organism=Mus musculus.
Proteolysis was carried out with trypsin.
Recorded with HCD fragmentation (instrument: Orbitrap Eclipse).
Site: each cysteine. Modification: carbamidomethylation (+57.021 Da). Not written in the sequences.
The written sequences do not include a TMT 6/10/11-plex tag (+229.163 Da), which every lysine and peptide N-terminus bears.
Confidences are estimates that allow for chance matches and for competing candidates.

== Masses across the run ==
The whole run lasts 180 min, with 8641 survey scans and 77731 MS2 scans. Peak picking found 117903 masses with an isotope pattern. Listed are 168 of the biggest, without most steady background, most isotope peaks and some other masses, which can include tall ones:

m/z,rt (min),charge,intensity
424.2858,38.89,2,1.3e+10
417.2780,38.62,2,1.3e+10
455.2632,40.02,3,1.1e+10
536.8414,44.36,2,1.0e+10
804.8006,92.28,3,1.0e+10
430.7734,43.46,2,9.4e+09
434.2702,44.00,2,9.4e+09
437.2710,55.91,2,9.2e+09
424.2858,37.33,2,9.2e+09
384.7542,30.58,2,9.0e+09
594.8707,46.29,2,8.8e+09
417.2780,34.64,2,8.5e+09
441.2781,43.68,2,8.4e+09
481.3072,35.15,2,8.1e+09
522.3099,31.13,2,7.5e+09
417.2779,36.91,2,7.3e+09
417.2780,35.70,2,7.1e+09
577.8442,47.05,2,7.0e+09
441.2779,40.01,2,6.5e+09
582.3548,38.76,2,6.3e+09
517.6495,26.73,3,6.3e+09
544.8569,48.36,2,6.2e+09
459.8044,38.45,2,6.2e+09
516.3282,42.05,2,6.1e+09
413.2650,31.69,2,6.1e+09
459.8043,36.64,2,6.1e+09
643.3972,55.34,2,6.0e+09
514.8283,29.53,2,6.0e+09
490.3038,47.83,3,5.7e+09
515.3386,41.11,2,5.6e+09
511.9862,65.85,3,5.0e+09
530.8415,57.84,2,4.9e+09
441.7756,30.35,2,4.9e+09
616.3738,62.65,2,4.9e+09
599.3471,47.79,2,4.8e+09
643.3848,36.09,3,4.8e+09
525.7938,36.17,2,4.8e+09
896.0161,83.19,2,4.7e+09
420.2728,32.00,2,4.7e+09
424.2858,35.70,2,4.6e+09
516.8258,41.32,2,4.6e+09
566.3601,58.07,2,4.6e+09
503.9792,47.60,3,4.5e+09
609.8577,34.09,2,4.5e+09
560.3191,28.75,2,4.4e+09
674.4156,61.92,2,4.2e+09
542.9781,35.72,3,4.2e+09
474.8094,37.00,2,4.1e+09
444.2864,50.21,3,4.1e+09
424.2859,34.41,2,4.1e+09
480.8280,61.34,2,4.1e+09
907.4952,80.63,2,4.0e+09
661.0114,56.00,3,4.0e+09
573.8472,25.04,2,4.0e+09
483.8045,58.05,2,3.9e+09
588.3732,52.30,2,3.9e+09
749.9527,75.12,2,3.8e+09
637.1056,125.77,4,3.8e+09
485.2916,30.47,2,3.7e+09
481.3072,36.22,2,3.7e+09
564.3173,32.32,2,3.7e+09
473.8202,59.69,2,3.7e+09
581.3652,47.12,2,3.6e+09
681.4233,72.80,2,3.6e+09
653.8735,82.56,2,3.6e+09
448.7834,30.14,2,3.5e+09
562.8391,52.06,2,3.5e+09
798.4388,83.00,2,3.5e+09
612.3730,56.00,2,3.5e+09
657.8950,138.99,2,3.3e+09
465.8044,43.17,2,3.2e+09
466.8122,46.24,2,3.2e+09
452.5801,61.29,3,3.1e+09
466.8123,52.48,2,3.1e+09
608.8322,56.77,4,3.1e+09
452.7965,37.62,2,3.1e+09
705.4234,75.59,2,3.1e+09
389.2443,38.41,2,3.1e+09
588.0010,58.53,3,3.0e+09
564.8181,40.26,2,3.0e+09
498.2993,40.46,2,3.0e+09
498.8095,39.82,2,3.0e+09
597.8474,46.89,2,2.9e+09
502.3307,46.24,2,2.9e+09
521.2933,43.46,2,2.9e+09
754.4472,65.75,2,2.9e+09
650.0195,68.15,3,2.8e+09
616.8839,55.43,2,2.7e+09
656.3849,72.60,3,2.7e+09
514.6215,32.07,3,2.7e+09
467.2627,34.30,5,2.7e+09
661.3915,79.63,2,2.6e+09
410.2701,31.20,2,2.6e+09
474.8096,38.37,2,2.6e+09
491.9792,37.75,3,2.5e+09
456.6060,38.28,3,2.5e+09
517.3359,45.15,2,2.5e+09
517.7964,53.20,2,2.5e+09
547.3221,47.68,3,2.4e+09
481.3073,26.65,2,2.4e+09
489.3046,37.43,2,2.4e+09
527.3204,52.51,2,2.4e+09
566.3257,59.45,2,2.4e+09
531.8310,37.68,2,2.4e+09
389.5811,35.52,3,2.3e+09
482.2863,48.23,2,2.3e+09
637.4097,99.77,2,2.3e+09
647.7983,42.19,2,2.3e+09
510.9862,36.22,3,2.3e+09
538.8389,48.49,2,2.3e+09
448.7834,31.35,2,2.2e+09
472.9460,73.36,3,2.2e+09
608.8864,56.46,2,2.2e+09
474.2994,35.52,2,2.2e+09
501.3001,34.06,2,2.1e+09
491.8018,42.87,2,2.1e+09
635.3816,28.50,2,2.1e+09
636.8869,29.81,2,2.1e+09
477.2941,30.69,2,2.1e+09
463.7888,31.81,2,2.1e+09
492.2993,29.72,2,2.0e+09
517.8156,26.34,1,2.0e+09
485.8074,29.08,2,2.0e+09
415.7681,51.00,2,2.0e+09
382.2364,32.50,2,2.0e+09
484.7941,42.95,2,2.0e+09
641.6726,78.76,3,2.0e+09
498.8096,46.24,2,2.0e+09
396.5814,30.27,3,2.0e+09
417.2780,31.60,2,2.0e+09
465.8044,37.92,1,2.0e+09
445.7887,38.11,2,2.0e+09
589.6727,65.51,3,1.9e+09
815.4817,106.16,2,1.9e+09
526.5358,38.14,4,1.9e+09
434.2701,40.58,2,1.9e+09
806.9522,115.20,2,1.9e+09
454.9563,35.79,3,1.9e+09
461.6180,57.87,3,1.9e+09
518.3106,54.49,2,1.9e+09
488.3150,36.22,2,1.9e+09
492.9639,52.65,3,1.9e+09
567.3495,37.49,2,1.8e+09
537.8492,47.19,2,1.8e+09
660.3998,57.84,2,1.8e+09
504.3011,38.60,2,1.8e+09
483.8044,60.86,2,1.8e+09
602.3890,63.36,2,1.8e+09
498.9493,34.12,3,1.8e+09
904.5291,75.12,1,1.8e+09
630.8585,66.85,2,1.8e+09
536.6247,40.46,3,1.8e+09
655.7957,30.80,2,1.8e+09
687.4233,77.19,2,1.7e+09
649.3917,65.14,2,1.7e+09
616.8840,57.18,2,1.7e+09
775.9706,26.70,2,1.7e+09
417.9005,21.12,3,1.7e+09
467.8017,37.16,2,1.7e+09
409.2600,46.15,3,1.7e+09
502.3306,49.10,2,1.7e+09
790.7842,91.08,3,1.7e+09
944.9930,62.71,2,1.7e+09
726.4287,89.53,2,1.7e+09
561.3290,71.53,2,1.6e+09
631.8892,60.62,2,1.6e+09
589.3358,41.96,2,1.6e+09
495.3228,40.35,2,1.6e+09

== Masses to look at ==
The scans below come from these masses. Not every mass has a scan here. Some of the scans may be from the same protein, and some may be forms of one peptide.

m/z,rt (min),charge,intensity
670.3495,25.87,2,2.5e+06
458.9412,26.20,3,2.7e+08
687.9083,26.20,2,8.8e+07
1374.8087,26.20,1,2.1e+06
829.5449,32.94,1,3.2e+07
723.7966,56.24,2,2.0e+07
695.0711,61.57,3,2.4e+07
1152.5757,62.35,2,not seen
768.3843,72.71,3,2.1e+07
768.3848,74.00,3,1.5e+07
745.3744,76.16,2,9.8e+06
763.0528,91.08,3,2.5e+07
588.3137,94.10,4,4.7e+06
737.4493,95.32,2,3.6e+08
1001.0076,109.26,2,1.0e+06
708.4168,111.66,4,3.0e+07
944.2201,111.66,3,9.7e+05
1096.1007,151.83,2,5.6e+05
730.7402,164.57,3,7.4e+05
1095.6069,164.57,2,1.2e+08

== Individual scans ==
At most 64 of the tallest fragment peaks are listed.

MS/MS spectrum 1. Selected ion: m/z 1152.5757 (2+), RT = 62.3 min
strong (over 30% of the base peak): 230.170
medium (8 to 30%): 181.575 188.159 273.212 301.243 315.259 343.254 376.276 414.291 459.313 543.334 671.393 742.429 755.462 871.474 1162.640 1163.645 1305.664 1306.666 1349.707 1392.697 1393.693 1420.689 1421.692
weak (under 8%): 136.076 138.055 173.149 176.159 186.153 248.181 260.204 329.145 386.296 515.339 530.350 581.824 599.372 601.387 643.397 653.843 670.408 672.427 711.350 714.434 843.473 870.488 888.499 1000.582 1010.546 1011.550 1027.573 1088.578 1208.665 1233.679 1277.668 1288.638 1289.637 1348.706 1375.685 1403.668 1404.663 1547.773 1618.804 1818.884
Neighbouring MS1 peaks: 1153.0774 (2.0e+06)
Top hit: LAEQAERYDDM[+15.9949]ASAMK with an M+1 precursor (confidence 55%) / LAEQAERYDDMASAM[+15.9949]K with an M+1 precursor (confidence 40%)
Too few site-determining ions to place the modification firmly.
Protein: 14-3-3 protein eta (Ywhah, P68510)
Marked peaks for the first candidate:
y1 376.28
b1 343.25
b2 414.29
b3 543.33
b4 671.39
b5 742.43
b6 871.47
b7 1027.57
b9 1305.66
b10 1420.69
b7-NH3 1010.55
b9-NH3 1288.64
b10-NH3 1403.67
a1 315.26
a2 386.30
a3 515.34
a4 643.40
a5 714.43
a6 843.47
a9 1277.67
a10 1392.70
int AEQ 329.15
imm(Y) 136.08
cleaved tag 230.17
b7-NH3 13C 1011.55
b9-NH3 13C 1289.64
b9 13C 1306.67
a10 13C 1393.69
b10-NH3 13C 1404.66
b10 13C 1421.69

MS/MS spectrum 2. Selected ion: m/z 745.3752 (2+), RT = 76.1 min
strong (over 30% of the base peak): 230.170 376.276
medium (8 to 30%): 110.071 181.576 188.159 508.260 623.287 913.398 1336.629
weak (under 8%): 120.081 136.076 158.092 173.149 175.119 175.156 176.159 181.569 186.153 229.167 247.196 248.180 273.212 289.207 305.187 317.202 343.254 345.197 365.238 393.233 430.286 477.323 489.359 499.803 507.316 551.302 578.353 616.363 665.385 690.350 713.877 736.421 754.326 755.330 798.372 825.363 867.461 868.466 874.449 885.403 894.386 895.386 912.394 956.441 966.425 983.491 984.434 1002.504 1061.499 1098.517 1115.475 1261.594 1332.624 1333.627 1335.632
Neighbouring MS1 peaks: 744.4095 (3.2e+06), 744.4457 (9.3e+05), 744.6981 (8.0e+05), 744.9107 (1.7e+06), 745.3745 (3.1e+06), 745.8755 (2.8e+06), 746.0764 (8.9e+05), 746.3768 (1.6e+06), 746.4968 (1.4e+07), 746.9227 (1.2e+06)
Top hit: YDDMASAMK (confidence 99%)
Protein: 14-3-3 protein eta (Ywhah, P68510)
Marked peaks:
y1 376.28
y2 507.32
y3 578.35
y4 665.39
y5 736.42
y6 867.46
b1 393.23
b2 508.26
b3 623.29
b4 754.33
b5 825.36
b6 912.39
b6-H2O 894.39
a1 365.24
imm(Y) 136.08
cleaved tag 230.17

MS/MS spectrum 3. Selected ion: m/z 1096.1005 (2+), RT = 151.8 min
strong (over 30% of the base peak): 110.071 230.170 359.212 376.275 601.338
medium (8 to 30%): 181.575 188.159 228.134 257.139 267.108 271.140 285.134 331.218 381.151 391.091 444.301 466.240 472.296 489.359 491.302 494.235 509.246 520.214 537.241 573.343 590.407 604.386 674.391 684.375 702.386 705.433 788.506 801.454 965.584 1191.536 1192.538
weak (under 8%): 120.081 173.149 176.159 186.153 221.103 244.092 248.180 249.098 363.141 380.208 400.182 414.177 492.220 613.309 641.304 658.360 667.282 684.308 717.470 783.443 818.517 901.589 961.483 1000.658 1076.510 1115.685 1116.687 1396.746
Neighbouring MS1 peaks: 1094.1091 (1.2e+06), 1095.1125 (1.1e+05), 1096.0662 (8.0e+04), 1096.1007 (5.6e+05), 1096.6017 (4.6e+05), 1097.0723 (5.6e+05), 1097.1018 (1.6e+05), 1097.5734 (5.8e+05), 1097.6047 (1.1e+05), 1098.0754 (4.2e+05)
Top hit: ELETVCN[+0.9840]DVLALLDK (confidence 99%)
Protein: 14-3-3 protein eta (Ywhah, P68510)
Marked peaks:
y1 376.28
y2 491.30
y3 604.39
y4 717.47
y5 788.51
y6 901.59
y7 1000.66
y8 1115.69
b1 359.21
b2 472.30
b3 601.34
b4 702.39
b5 801.45
b6 961.48
b7 1076.51
b8 1191.54
b4-H2O 684.38
b5-H2O 783.44
a1 331.22
a2 444.30
a3 573.34
a4 674.39
int CN[+0.9840]D 391.09
cleaved tag 230.17
y8 13C 1116.69
b8 13C 1192.54

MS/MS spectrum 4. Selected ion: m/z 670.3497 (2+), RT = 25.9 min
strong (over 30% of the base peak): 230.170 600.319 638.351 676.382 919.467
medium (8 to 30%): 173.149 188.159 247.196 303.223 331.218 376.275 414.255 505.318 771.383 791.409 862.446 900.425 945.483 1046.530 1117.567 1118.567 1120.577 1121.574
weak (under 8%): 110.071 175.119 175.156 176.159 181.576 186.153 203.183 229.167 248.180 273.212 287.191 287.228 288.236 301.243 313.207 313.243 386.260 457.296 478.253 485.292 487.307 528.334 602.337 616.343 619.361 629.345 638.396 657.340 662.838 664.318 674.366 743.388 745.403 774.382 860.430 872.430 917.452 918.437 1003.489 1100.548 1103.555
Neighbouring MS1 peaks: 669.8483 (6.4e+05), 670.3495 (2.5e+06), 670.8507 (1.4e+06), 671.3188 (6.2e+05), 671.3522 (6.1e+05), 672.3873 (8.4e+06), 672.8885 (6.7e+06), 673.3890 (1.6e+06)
Top hit: TM[+15.9949]ADGNEK (confidence 99%)
Protein: 14-3-3 protein eta (Ywhah, P68510)
Marked peaks:
y1 376.28
y2 505.32
y3 619.36
y4 676.38
y5 791.41
y6 862.45
b1 331.22
b2 478.25
b4 664.32
y2-H2O 487.31
y3-NH3 602.34
y5-NH3 774.38
y7-CH4SO 945.48
b2-CH4SO 414.26
b3-CH4SO 485.29
b4-CH4SO 600.32
b5-CH4SO 657.34
b6-CH4SO 771.38
b7-CH4SO 900.43
a1 303.22
precursor-CH4SO++ 638.35
cleaved tag 230.17

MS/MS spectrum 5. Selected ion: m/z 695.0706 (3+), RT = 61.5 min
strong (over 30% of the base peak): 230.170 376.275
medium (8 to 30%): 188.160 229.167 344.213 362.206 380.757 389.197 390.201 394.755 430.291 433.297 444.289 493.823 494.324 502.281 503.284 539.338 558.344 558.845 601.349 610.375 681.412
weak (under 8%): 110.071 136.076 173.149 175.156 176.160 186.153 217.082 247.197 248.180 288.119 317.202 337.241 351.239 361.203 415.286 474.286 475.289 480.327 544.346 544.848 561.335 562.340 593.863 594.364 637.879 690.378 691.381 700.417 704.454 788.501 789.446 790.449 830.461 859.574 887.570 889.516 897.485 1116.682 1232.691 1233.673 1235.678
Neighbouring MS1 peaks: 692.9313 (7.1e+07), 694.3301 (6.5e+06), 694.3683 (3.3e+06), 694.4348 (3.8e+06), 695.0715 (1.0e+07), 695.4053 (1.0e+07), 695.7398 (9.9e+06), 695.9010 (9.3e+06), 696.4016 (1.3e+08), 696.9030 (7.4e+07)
Top hit: KNSVVEASEAAYK (confidence 99%)
Protein: 14-3-3 protein eta (Ywhah, P68510)
Marked peaks:
y1 376.28
y2 539.34
y3 610.38
y4 681.41
y6 897.49
b2++ 351.24
b3 788.50
b3++ 394.76
b4 887.57
b4++ 444.29
b5++ 493.82
b6++ 558.34
b7++ 593.86
a4 859.57
int EAS 288.12
imm(Y) 136.08
cleaved tag 230.17
b6++ 13C 558.85
b7++ 13C 594.36

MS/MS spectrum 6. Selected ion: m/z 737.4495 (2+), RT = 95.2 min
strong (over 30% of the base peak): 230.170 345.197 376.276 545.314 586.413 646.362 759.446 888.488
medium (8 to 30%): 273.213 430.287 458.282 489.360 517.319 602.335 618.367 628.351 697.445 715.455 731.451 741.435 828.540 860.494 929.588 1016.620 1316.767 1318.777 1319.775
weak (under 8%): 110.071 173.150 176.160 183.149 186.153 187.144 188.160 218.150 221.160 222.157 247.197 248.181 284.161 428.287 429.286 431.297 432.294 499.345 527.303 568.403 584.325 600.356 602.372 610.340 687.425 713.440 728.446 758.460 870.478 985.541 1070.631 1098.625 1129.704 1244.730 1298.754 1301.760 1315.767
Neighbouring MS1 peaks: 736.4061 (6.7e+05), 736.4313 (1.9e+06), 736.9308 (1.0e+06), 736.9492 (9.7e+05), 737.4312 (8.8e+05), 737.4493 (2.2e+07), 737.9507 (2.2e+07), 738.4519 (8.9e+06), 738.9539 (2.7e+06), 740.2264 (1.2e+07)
Top hit: DLSTIEPLK (confidence 60%) / DISTLEPLK (confidence 35%)
Mass alone cannot separate the I and L versions.
Protein: Acidic leucine-rich nuclear phosphoprotein 32 family member A (Anp32a, O35381) (or a close relative)
Marked peaks for the first candidate:
y1 376.28
y2 489.36
y3 586.41
y4 715.46
y5 828.54
y6 929.59
y7 1016.62
y8 1129.70
b1 345.20
b2 458.28
b3 545.31
b4 646.36
b5 759.45
b6 888.49
b7 985.54
b8 1098.63
y3-H2O 568.40
y4-H2O 697.45
b3-H2O 527.30
b4-H2O 628.35
b5-H2O 741.44
b6-H2O 870.48
a2 430.29
a3 517.32
a4 618.37
a5 731.45
a6 860.49
a8 1070.63
precursor-H2O++ 728.45
cleaved tag 230.17

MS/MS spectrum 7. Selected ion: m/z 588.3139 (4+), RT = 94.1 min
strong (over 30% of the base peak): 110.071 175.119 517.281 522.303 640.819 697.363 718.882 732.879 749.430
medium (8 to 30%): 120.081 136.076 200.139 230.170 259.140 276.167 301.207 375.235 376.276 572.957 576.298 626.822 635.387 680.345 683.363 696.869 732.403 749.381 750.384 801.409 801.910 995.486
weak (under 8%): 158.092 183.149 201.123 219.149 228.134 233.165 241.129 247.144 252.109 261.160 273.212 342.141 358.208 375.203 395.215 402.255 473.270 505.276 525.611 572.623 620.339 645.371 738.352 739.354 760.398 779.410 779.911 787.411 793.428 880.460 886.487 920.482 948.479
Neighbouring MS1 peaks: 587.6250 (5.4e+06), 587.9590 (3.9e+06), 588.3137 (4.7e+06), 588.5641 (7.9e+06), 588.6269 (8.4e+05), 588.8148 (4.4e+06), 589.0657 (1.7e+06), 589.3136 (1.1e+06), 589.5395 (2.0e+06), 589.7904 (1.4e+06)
Top hit: ATDYLSDREIAHNLFVTR (confidence 99%)
Protein: GDP-D-glucose phosphorylase 1 (Gdpgp1, Q3TLS3)
Marked peaks:
y1 175.12
y2 276.17
y3 375.24
y4 522.30
y5 635.39
y6 749.43
y7 886.49
y13++ 779.41
b1 301.21
b2 402.26
b3 517.28
b4 680.35
b5 793.43
b6 880.46
b7 995.49
b8++ 576.30
b9++ 640.82
b10++ 697.36
b11++ 732.88
b12++ 801.41
b13+++ 572.62
y1-NH3 158.09
y2-NH3 259.14
y3-NH3 358.21
y4-NH3 505.28
y6-NH3 732.40
a1 273.21
int NL-CO 200.14
int LS 201.12
int FV-CO 219.15
int NL 228.13
int LF-CO 233.17
int FV 247.14
int HN 252.11
int LF 261.16
int NLF 375.20
imm(H) 110.07
imm(F) 120.08
imm(Y) 136.08
cleaved tag 230.17
b13+++ 13C 572.96
y13++ 13C 779.91
b12++ 13C 801.91

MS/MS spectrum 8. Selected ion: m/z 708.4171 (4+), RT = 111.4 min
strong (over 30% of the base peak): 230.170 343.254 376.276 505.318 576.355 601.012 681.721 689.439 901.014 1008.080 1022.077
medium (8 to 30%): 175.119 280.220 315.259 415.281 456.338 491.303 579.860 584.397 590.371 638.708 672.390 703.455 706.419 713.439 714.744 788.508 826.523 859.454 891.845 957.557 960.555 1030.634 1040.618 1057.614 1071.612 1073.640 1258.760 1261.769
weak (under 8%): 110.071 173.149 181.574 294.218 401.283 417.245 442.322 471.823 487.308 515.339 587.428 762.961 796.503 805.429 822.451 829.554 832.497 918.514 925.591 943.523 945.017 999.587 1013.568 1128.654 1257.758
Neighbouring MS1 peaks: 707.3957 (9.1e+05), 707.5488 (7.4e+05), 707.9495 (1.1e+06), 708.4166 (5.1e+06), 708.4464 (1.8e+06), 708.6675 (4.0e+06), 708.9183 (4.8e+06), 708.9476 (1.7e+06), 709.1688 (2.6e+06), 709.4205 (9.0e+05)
Top hit: KLELSENRISGDLEVLAEK (confidence 99%)
Protein: Acidic leucine-rich nuclear phosphoprotein 32 family member A (Anp32a, O35381) (or a close relative)
Marked peaks:
y1 376.28
y2 505.32
y3 576.36
y4 689.44
y5 788.51
y7 1030.63
y15++ 945.02
b1 587.43
b1++ 294.22
b3 829.55
b3++ 415.28
b4++ 471.82
b5++ 515.34
b6++ 579.86
b12++ 901.01
b12+++ 601.01
b13++ 957.56
b13+++ 638.71
b14++ 1022.08
b14+++ 681.72
b15++ 1071.61
b15+++ 714.74
y2-H2O 487.31
b8-NH3++ 706.42
b9-NH3++ 762.96
b14-NH3++ 1013.57
cleaved tag 230.17

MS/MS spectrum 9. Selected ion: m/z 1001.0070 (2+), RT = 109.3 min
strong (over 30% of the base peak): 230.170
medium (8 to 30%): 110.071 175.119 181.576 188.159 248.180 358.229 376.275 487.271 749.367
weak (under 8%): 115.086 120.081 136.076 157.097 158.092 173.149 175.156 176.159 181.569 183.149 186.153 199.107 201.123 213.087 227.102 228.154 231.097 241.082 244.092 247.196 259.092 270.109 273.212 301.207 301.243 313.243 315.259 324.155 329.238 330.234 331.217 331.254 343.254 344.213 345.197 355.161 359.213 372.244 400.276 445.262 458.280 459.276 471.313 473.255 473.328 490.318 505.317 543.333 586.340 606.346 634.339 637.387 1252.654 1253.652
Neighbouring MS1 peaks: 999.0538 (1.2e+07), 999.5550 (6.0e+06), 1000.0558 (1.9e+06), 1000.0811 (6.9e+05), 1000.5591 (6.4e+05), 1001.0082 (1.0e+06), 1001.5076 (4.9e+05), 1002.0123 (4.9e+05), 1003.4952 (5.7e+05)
Top hit: QEFDPEQFNFNK (confidence 99%)
Protein: GDP-D-glucose phosphorylase 1 (Gdpgp1, Q3TLS3)
Marked peaks:
y1 376.28
y2 490.32
y3 637.39
y8 1252.65
b1 358.23
b2 487.27
b3 634.34
b4 749.37
a1 330.23
a2 459.28
a3 606.35
int PEQ 355.16
imm(F) 120.08
cleaved tag 230.17
y8 13C 1253.65

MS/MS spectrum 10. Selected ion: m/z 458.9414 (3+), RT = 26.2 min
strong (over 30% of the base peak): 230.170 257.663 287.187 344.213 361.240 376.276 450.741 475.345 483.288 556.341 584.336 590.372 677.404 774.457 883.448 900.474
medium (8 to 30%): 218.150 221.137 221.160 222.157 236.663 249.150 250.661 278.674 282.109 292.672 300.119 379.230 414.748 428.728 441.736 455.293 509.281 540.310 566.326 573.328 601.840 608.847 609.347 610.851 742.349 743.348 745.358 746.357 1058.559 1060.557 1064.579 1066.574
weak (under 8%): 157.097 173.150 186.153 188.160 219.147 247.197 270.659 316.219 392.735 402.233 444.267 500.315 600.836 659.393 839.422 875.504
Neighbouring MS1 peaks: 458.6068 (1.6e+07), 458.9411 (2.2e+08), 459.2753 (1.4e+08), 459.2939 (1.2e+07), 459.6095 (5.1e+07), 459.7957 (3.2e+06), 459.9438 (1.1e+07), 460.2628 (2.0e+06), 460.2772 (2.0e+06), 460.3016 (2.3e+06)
Top hit: NRTPSDVK (confidence 99%)
Protein: Acidic leucine-rich nuclear phosphoprotein 32 family member A (Anp32a, O35381) (or a close relative)
Marked peaks:
y1 376.28
y2 475.35
y3 590.37
y4 677.40
y5 774.46
y6 875.50
b1 344.21
b2 500.32
b2++ 250.66
b6 900.47
b6++ 450.74
y4-H2O 659.39
b2-NH3 483.29
b3-NH3 584.34
b3-NH3++ 292.67
b6-NH3 883.45
b6-H2O++ 441.74
a1 316.22
int PSD-H2O 282.11
int PSD 300.12
cleaved tag 230.17

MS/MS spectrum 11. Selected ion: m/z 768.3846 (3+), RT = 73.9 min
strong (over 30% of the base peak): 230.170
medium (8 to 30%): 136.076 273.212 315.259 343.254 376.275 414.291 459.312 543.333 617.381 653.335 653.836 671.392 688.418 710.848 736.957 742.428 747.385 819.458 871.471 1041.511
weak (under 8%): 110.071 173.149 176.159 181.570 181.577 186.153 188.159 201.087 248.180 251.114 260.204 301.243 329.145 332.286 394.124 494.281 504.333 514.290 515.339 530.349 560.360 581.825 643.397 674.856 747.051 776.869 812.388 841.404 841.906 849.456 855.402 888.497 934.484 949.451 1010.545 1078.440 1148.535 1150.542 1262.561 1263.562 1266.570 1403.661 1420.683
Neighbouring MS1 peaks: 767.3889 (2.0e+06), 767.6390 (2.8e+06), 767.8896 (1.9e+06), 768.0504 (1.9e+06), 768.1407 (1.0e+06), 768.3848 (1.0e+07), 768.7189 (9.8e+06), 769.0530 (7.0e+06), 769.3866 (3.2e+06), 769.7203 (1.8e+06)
Top hit: LAEQAERYDDMASAM[+15.9949]K (confidence 85%) / LAEQAERYDDM[+15.9949]ASAMK (confidence 15%)
Too few site-determining ions to place the modification firmly.
Protein: 14-3-3 protein eta (Ywhah, P68510)
Marked peaks for the first candidate:
y1 376.28
b1 343.25
b2 414.29
b3 543.33
b4 671.39
b5 742.43
b6 871.47
b7++ 514.29
b9++ 653.34
b10 1420.68
b10++ 710.85
b13++ 855.40
y2-CH4SO 459.31
y3-CH4SO 530.35
y4-CH4SO 617.38
y5-CH4SO 688.42
y6-CH4SO 819.46
y7-CH4SO 934.48
b7-NH3 1010.55
b10-NH3 1403.66
a1 315.26
a3 515.34
a4 643.40
precursor-CH4SO+++ 747.05
int AEQ 329.15
int YDD 394.12
imm(Y) 136.08
cleaved tag 230.17
b9++ 13C 653.84
precursor-CH4SO+++ 13C 747.39

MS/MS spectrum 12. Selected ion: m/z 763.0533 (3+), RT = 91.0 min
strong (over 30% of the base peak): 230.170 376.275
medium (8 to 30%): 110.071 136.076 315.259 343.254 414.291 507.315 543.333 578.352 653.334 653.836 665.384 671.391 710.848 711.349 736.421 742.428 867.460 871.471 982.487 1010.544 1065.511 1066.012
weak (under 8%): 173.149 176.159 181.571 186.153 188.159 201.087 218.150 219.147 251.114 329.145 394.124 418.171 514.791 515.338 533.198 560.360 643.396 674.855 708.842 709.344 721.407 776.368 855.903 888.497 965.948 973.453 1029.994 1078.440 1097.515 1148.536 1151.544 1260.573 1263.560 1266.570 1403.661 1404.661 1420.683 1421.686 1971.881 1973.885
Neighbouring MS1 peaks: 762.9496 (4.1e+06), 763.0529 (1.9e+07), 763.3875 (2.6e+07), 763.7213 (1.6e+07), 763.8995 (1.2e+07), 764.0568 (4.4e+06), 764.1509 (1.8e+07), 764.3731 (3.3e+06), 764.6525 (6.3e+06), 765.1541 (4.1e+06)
Compared with scan 11, this peptide measures about 15.99 Da lighter. Recurring here: scan 11's b3, b4, b5, b6, b9++, b10, b10++ and y1.
Top hit: LAEQAERYDDMASAMK (confidence 99%)
Protein: 14-3-3 protein eta (Ywhah, P68510)
Marked peaks:
y1 376.28
y2 507.32
y3 578.35
y4 665.38
y5 736.42
y6 867.46
y7 982.49
y8 1097.52
y9 1260.57
y10++ 708.84
b1 343.25
b2 414.29
b3 543.33
b4 671.39
b5 742.43
b6 871.47
b9++ 653.33
b10 1420.68
b10++ 710.85
b11++ 776.37
b7-NH3 1010.54
b10-NH3 1403.66
a1 315.26
a3 515.34
a4 643.40
int AE 201.09
int AEQ 329.15
int YDD 394.12
imm(Y) 136.08
cleaved tag 230.17
b9++ 13C 653.84
y10++ 13C 709.34
b10++ 13C 711.35
b10-NH3 13C 1404.66
b10 13C 1421.69

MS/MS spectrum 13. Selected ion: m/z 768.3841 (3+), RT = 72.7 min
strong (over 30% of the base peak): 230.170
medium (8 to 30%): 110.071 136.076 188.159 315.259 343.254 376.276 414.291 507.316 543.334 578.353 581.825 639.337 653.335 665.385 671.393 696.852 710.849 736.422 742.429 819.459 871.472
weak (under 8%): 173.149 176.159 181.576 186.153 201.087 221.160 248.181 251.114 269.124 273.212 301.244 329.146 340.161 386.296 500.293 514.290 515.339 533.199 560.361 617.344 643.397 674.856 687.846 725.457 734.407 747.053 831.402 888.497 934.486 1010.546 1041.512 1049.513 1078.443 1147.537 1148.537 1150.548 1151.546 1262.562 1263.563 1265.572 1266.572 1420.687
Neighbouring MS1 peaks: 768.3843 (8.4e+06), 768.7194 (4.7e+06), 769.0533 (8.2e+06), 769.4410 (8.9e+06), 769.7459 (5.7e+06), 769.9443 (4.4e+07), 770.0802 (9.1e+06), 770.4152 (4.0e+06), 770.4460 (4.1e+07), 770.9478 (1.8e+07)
Same precursor as scan 11. A modification may sit on another residue here, which would move the fragments between the two sites. The peaks in common include that scan's b4, b5, b6, b7++, b9++, b10, b10++ and y1.
Top hit: LAEQAERYDDM[+15.9949]ASAMK (confidence 99%)
Protein: 14-3-3 protein eta (Ywhah, P68510)
Marked peaks:
y1 376.28
y2 507.32
y3 578.35
y4 665.39
y5 736.42
b1 343.25
b2 414.29
b3 543.33
b4 671.39
b5 742.43
b6 871.47
b7++ 514.29
b9++ 653.34
b10 1420.69
b10++ 710.85
y6-CH4SO 819.46
y7-CH4SO 934.49
y8-CH4SO 1049.51
b7-NH3 1010.55
a1 315.26
a2 386.30
a3 515.34
a4 643.40
precursor-CH4SO+++ 747.05
int AE 201.09
int AEQ 329.15
imm(Y) 136.08
cleaved tag 230.17

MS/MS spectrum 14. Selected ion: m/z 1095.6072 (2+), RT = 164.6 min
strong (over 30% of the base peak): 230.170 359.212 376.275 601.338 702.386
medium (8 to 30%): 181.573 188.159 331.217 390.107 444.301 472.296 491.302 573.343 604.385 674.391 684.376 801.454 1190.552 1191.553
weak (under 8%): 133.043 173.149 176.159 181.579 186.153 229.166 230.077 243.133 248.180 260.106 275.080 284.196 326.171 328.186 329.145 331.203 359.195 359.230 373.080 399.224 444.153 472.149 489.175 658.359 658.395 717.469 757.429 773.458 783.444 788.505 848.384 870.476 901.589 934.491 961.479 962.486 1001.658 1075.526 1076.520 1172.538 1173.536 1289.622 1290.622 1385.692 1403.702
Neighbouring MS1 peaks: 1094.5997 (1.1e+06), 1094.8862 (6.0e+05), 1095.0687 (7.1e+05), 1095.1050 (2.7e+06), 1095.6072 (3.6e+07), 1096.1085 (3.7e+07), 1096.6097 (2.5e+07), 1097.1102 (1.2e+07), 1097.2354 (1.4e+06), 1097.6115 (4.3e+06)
Against scan 3, this peptide measures about 0.99 Da lighter. The peaks in common include scan 3's b5, b6, y1, y2, y3, y4, y5 and y6. Moved by the same mass: scan 3's b7 to 1075.53, b8 to 1190.55.
Top hit: ELETVCNDVLALLDK (confidence 99%)
Protein: 14-3-3 protein eta (Ywhah, P68510)
Marked peaks:
y1 376.28
y2 491.30
y3 604.39
y4 717.47
y5 788.51
y6 901.59
b1 359.21
b2 472.30
b3 601.34
b4 702.39
b5 801.45
b6 961.48
b7 1075.53
b8 1190.55
b9 1289.62
b4-H2O 684.38
b5-H2O 783.44
b8-H2O 1172.54
b8-NH3 1173.54
a1 331.22
a2 444.30
a3 573.34
a4 674.39
a5 773.46
int ND 230.08
int LE 243.13
int VC 260.11
int CN 275.08
int VLA 284.20
int DVL 328.19
int NDV 329.15
int CND 390.11
int DVLA 399.22
int VCND 489.18
imm(C(cam)) 133.04
cleaved tag 230.17
b8 13C 1191.55
b9 13C 1290.62

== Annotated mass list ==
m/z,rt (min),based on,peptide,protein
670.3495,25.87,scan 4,TM[+15.9949]ADGNEK,Ywhah
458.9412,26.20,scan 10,NRTPSDVK,Anp32a (or a close relative)
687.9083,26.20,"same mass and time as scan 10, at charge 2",NRTPSDVK,Anp32a (or a close relative)
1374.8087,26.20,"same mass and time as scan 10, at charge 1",NRTPSDVK,Anp32a (or a close relative)
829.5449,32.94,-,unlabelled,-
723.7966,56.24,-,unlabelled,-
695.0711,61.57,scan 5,KNSVVEASEAAYK,Ywhah
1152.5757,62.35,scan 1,LAEQAERYDDM[+15.9949]ASAMK with an M+1 precursor (site uncertain),Ywhah
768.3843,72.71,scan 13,LAEQAERYDDM[+15.9949]ASAMK,Ywhah
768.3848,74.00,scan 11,LAEQAERYDDMASAM[+15.9949]K (site uncertain),Ywhah
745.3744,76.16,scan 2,YDDMASAMK,Ywhah
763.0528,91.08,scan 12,LAEQAERYDDMASAMK,Ywhah
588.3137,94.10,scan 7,ATDYLSDREIAHNLFVTR,Gdpgp1
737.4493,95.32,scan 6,DLSTIEPLK (I or L uncertain),Anp32a (or a close relative)
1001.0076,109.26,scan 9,QEFDPEQFNFNK,Gdpgp1
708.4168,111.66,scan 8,KLELSENRISGDLEVLAEK,Anp32a (or a close relative)
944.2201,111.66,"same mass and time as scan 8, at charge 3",KLELSENRISGDLEVLAEK,Anp32a (or a close relative)
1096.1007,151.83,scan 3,ELETVCN[+0.9840]DVLALLDK,Ywhah
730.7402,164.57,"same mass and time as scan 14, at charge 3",ELETVCNDVLALLDK,Ywhah
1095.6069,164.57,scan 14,ELETVCNDVLALLDK,Ywhah

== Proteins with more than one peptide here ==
- Scans 1, 2, 3, 4, 5, 11, 12, 13 and 14: 5 peptides of 14-3-3 protein eta (Ywhah, P68510). These scans cover residues 13-28, 70-77, 92-106 and 143-155 of its 246 residues.
- Scans 6, 8 and 10: 3 peptides of Acidic leucine-rich nuclear phosphoprotein 32 family member A (Anp32a, O35381). These scans cover residues 13-20, 68-86 and 102-110 of its 247 residues. Each could also come from a close relative.
- Scans 7 and 9: 2 peptides of GDP-D-glucose phosphorylase 1 (Gdpgp1, Q3TLS3). These scans cover residues 117-128 and 277-294 of its 386 residues.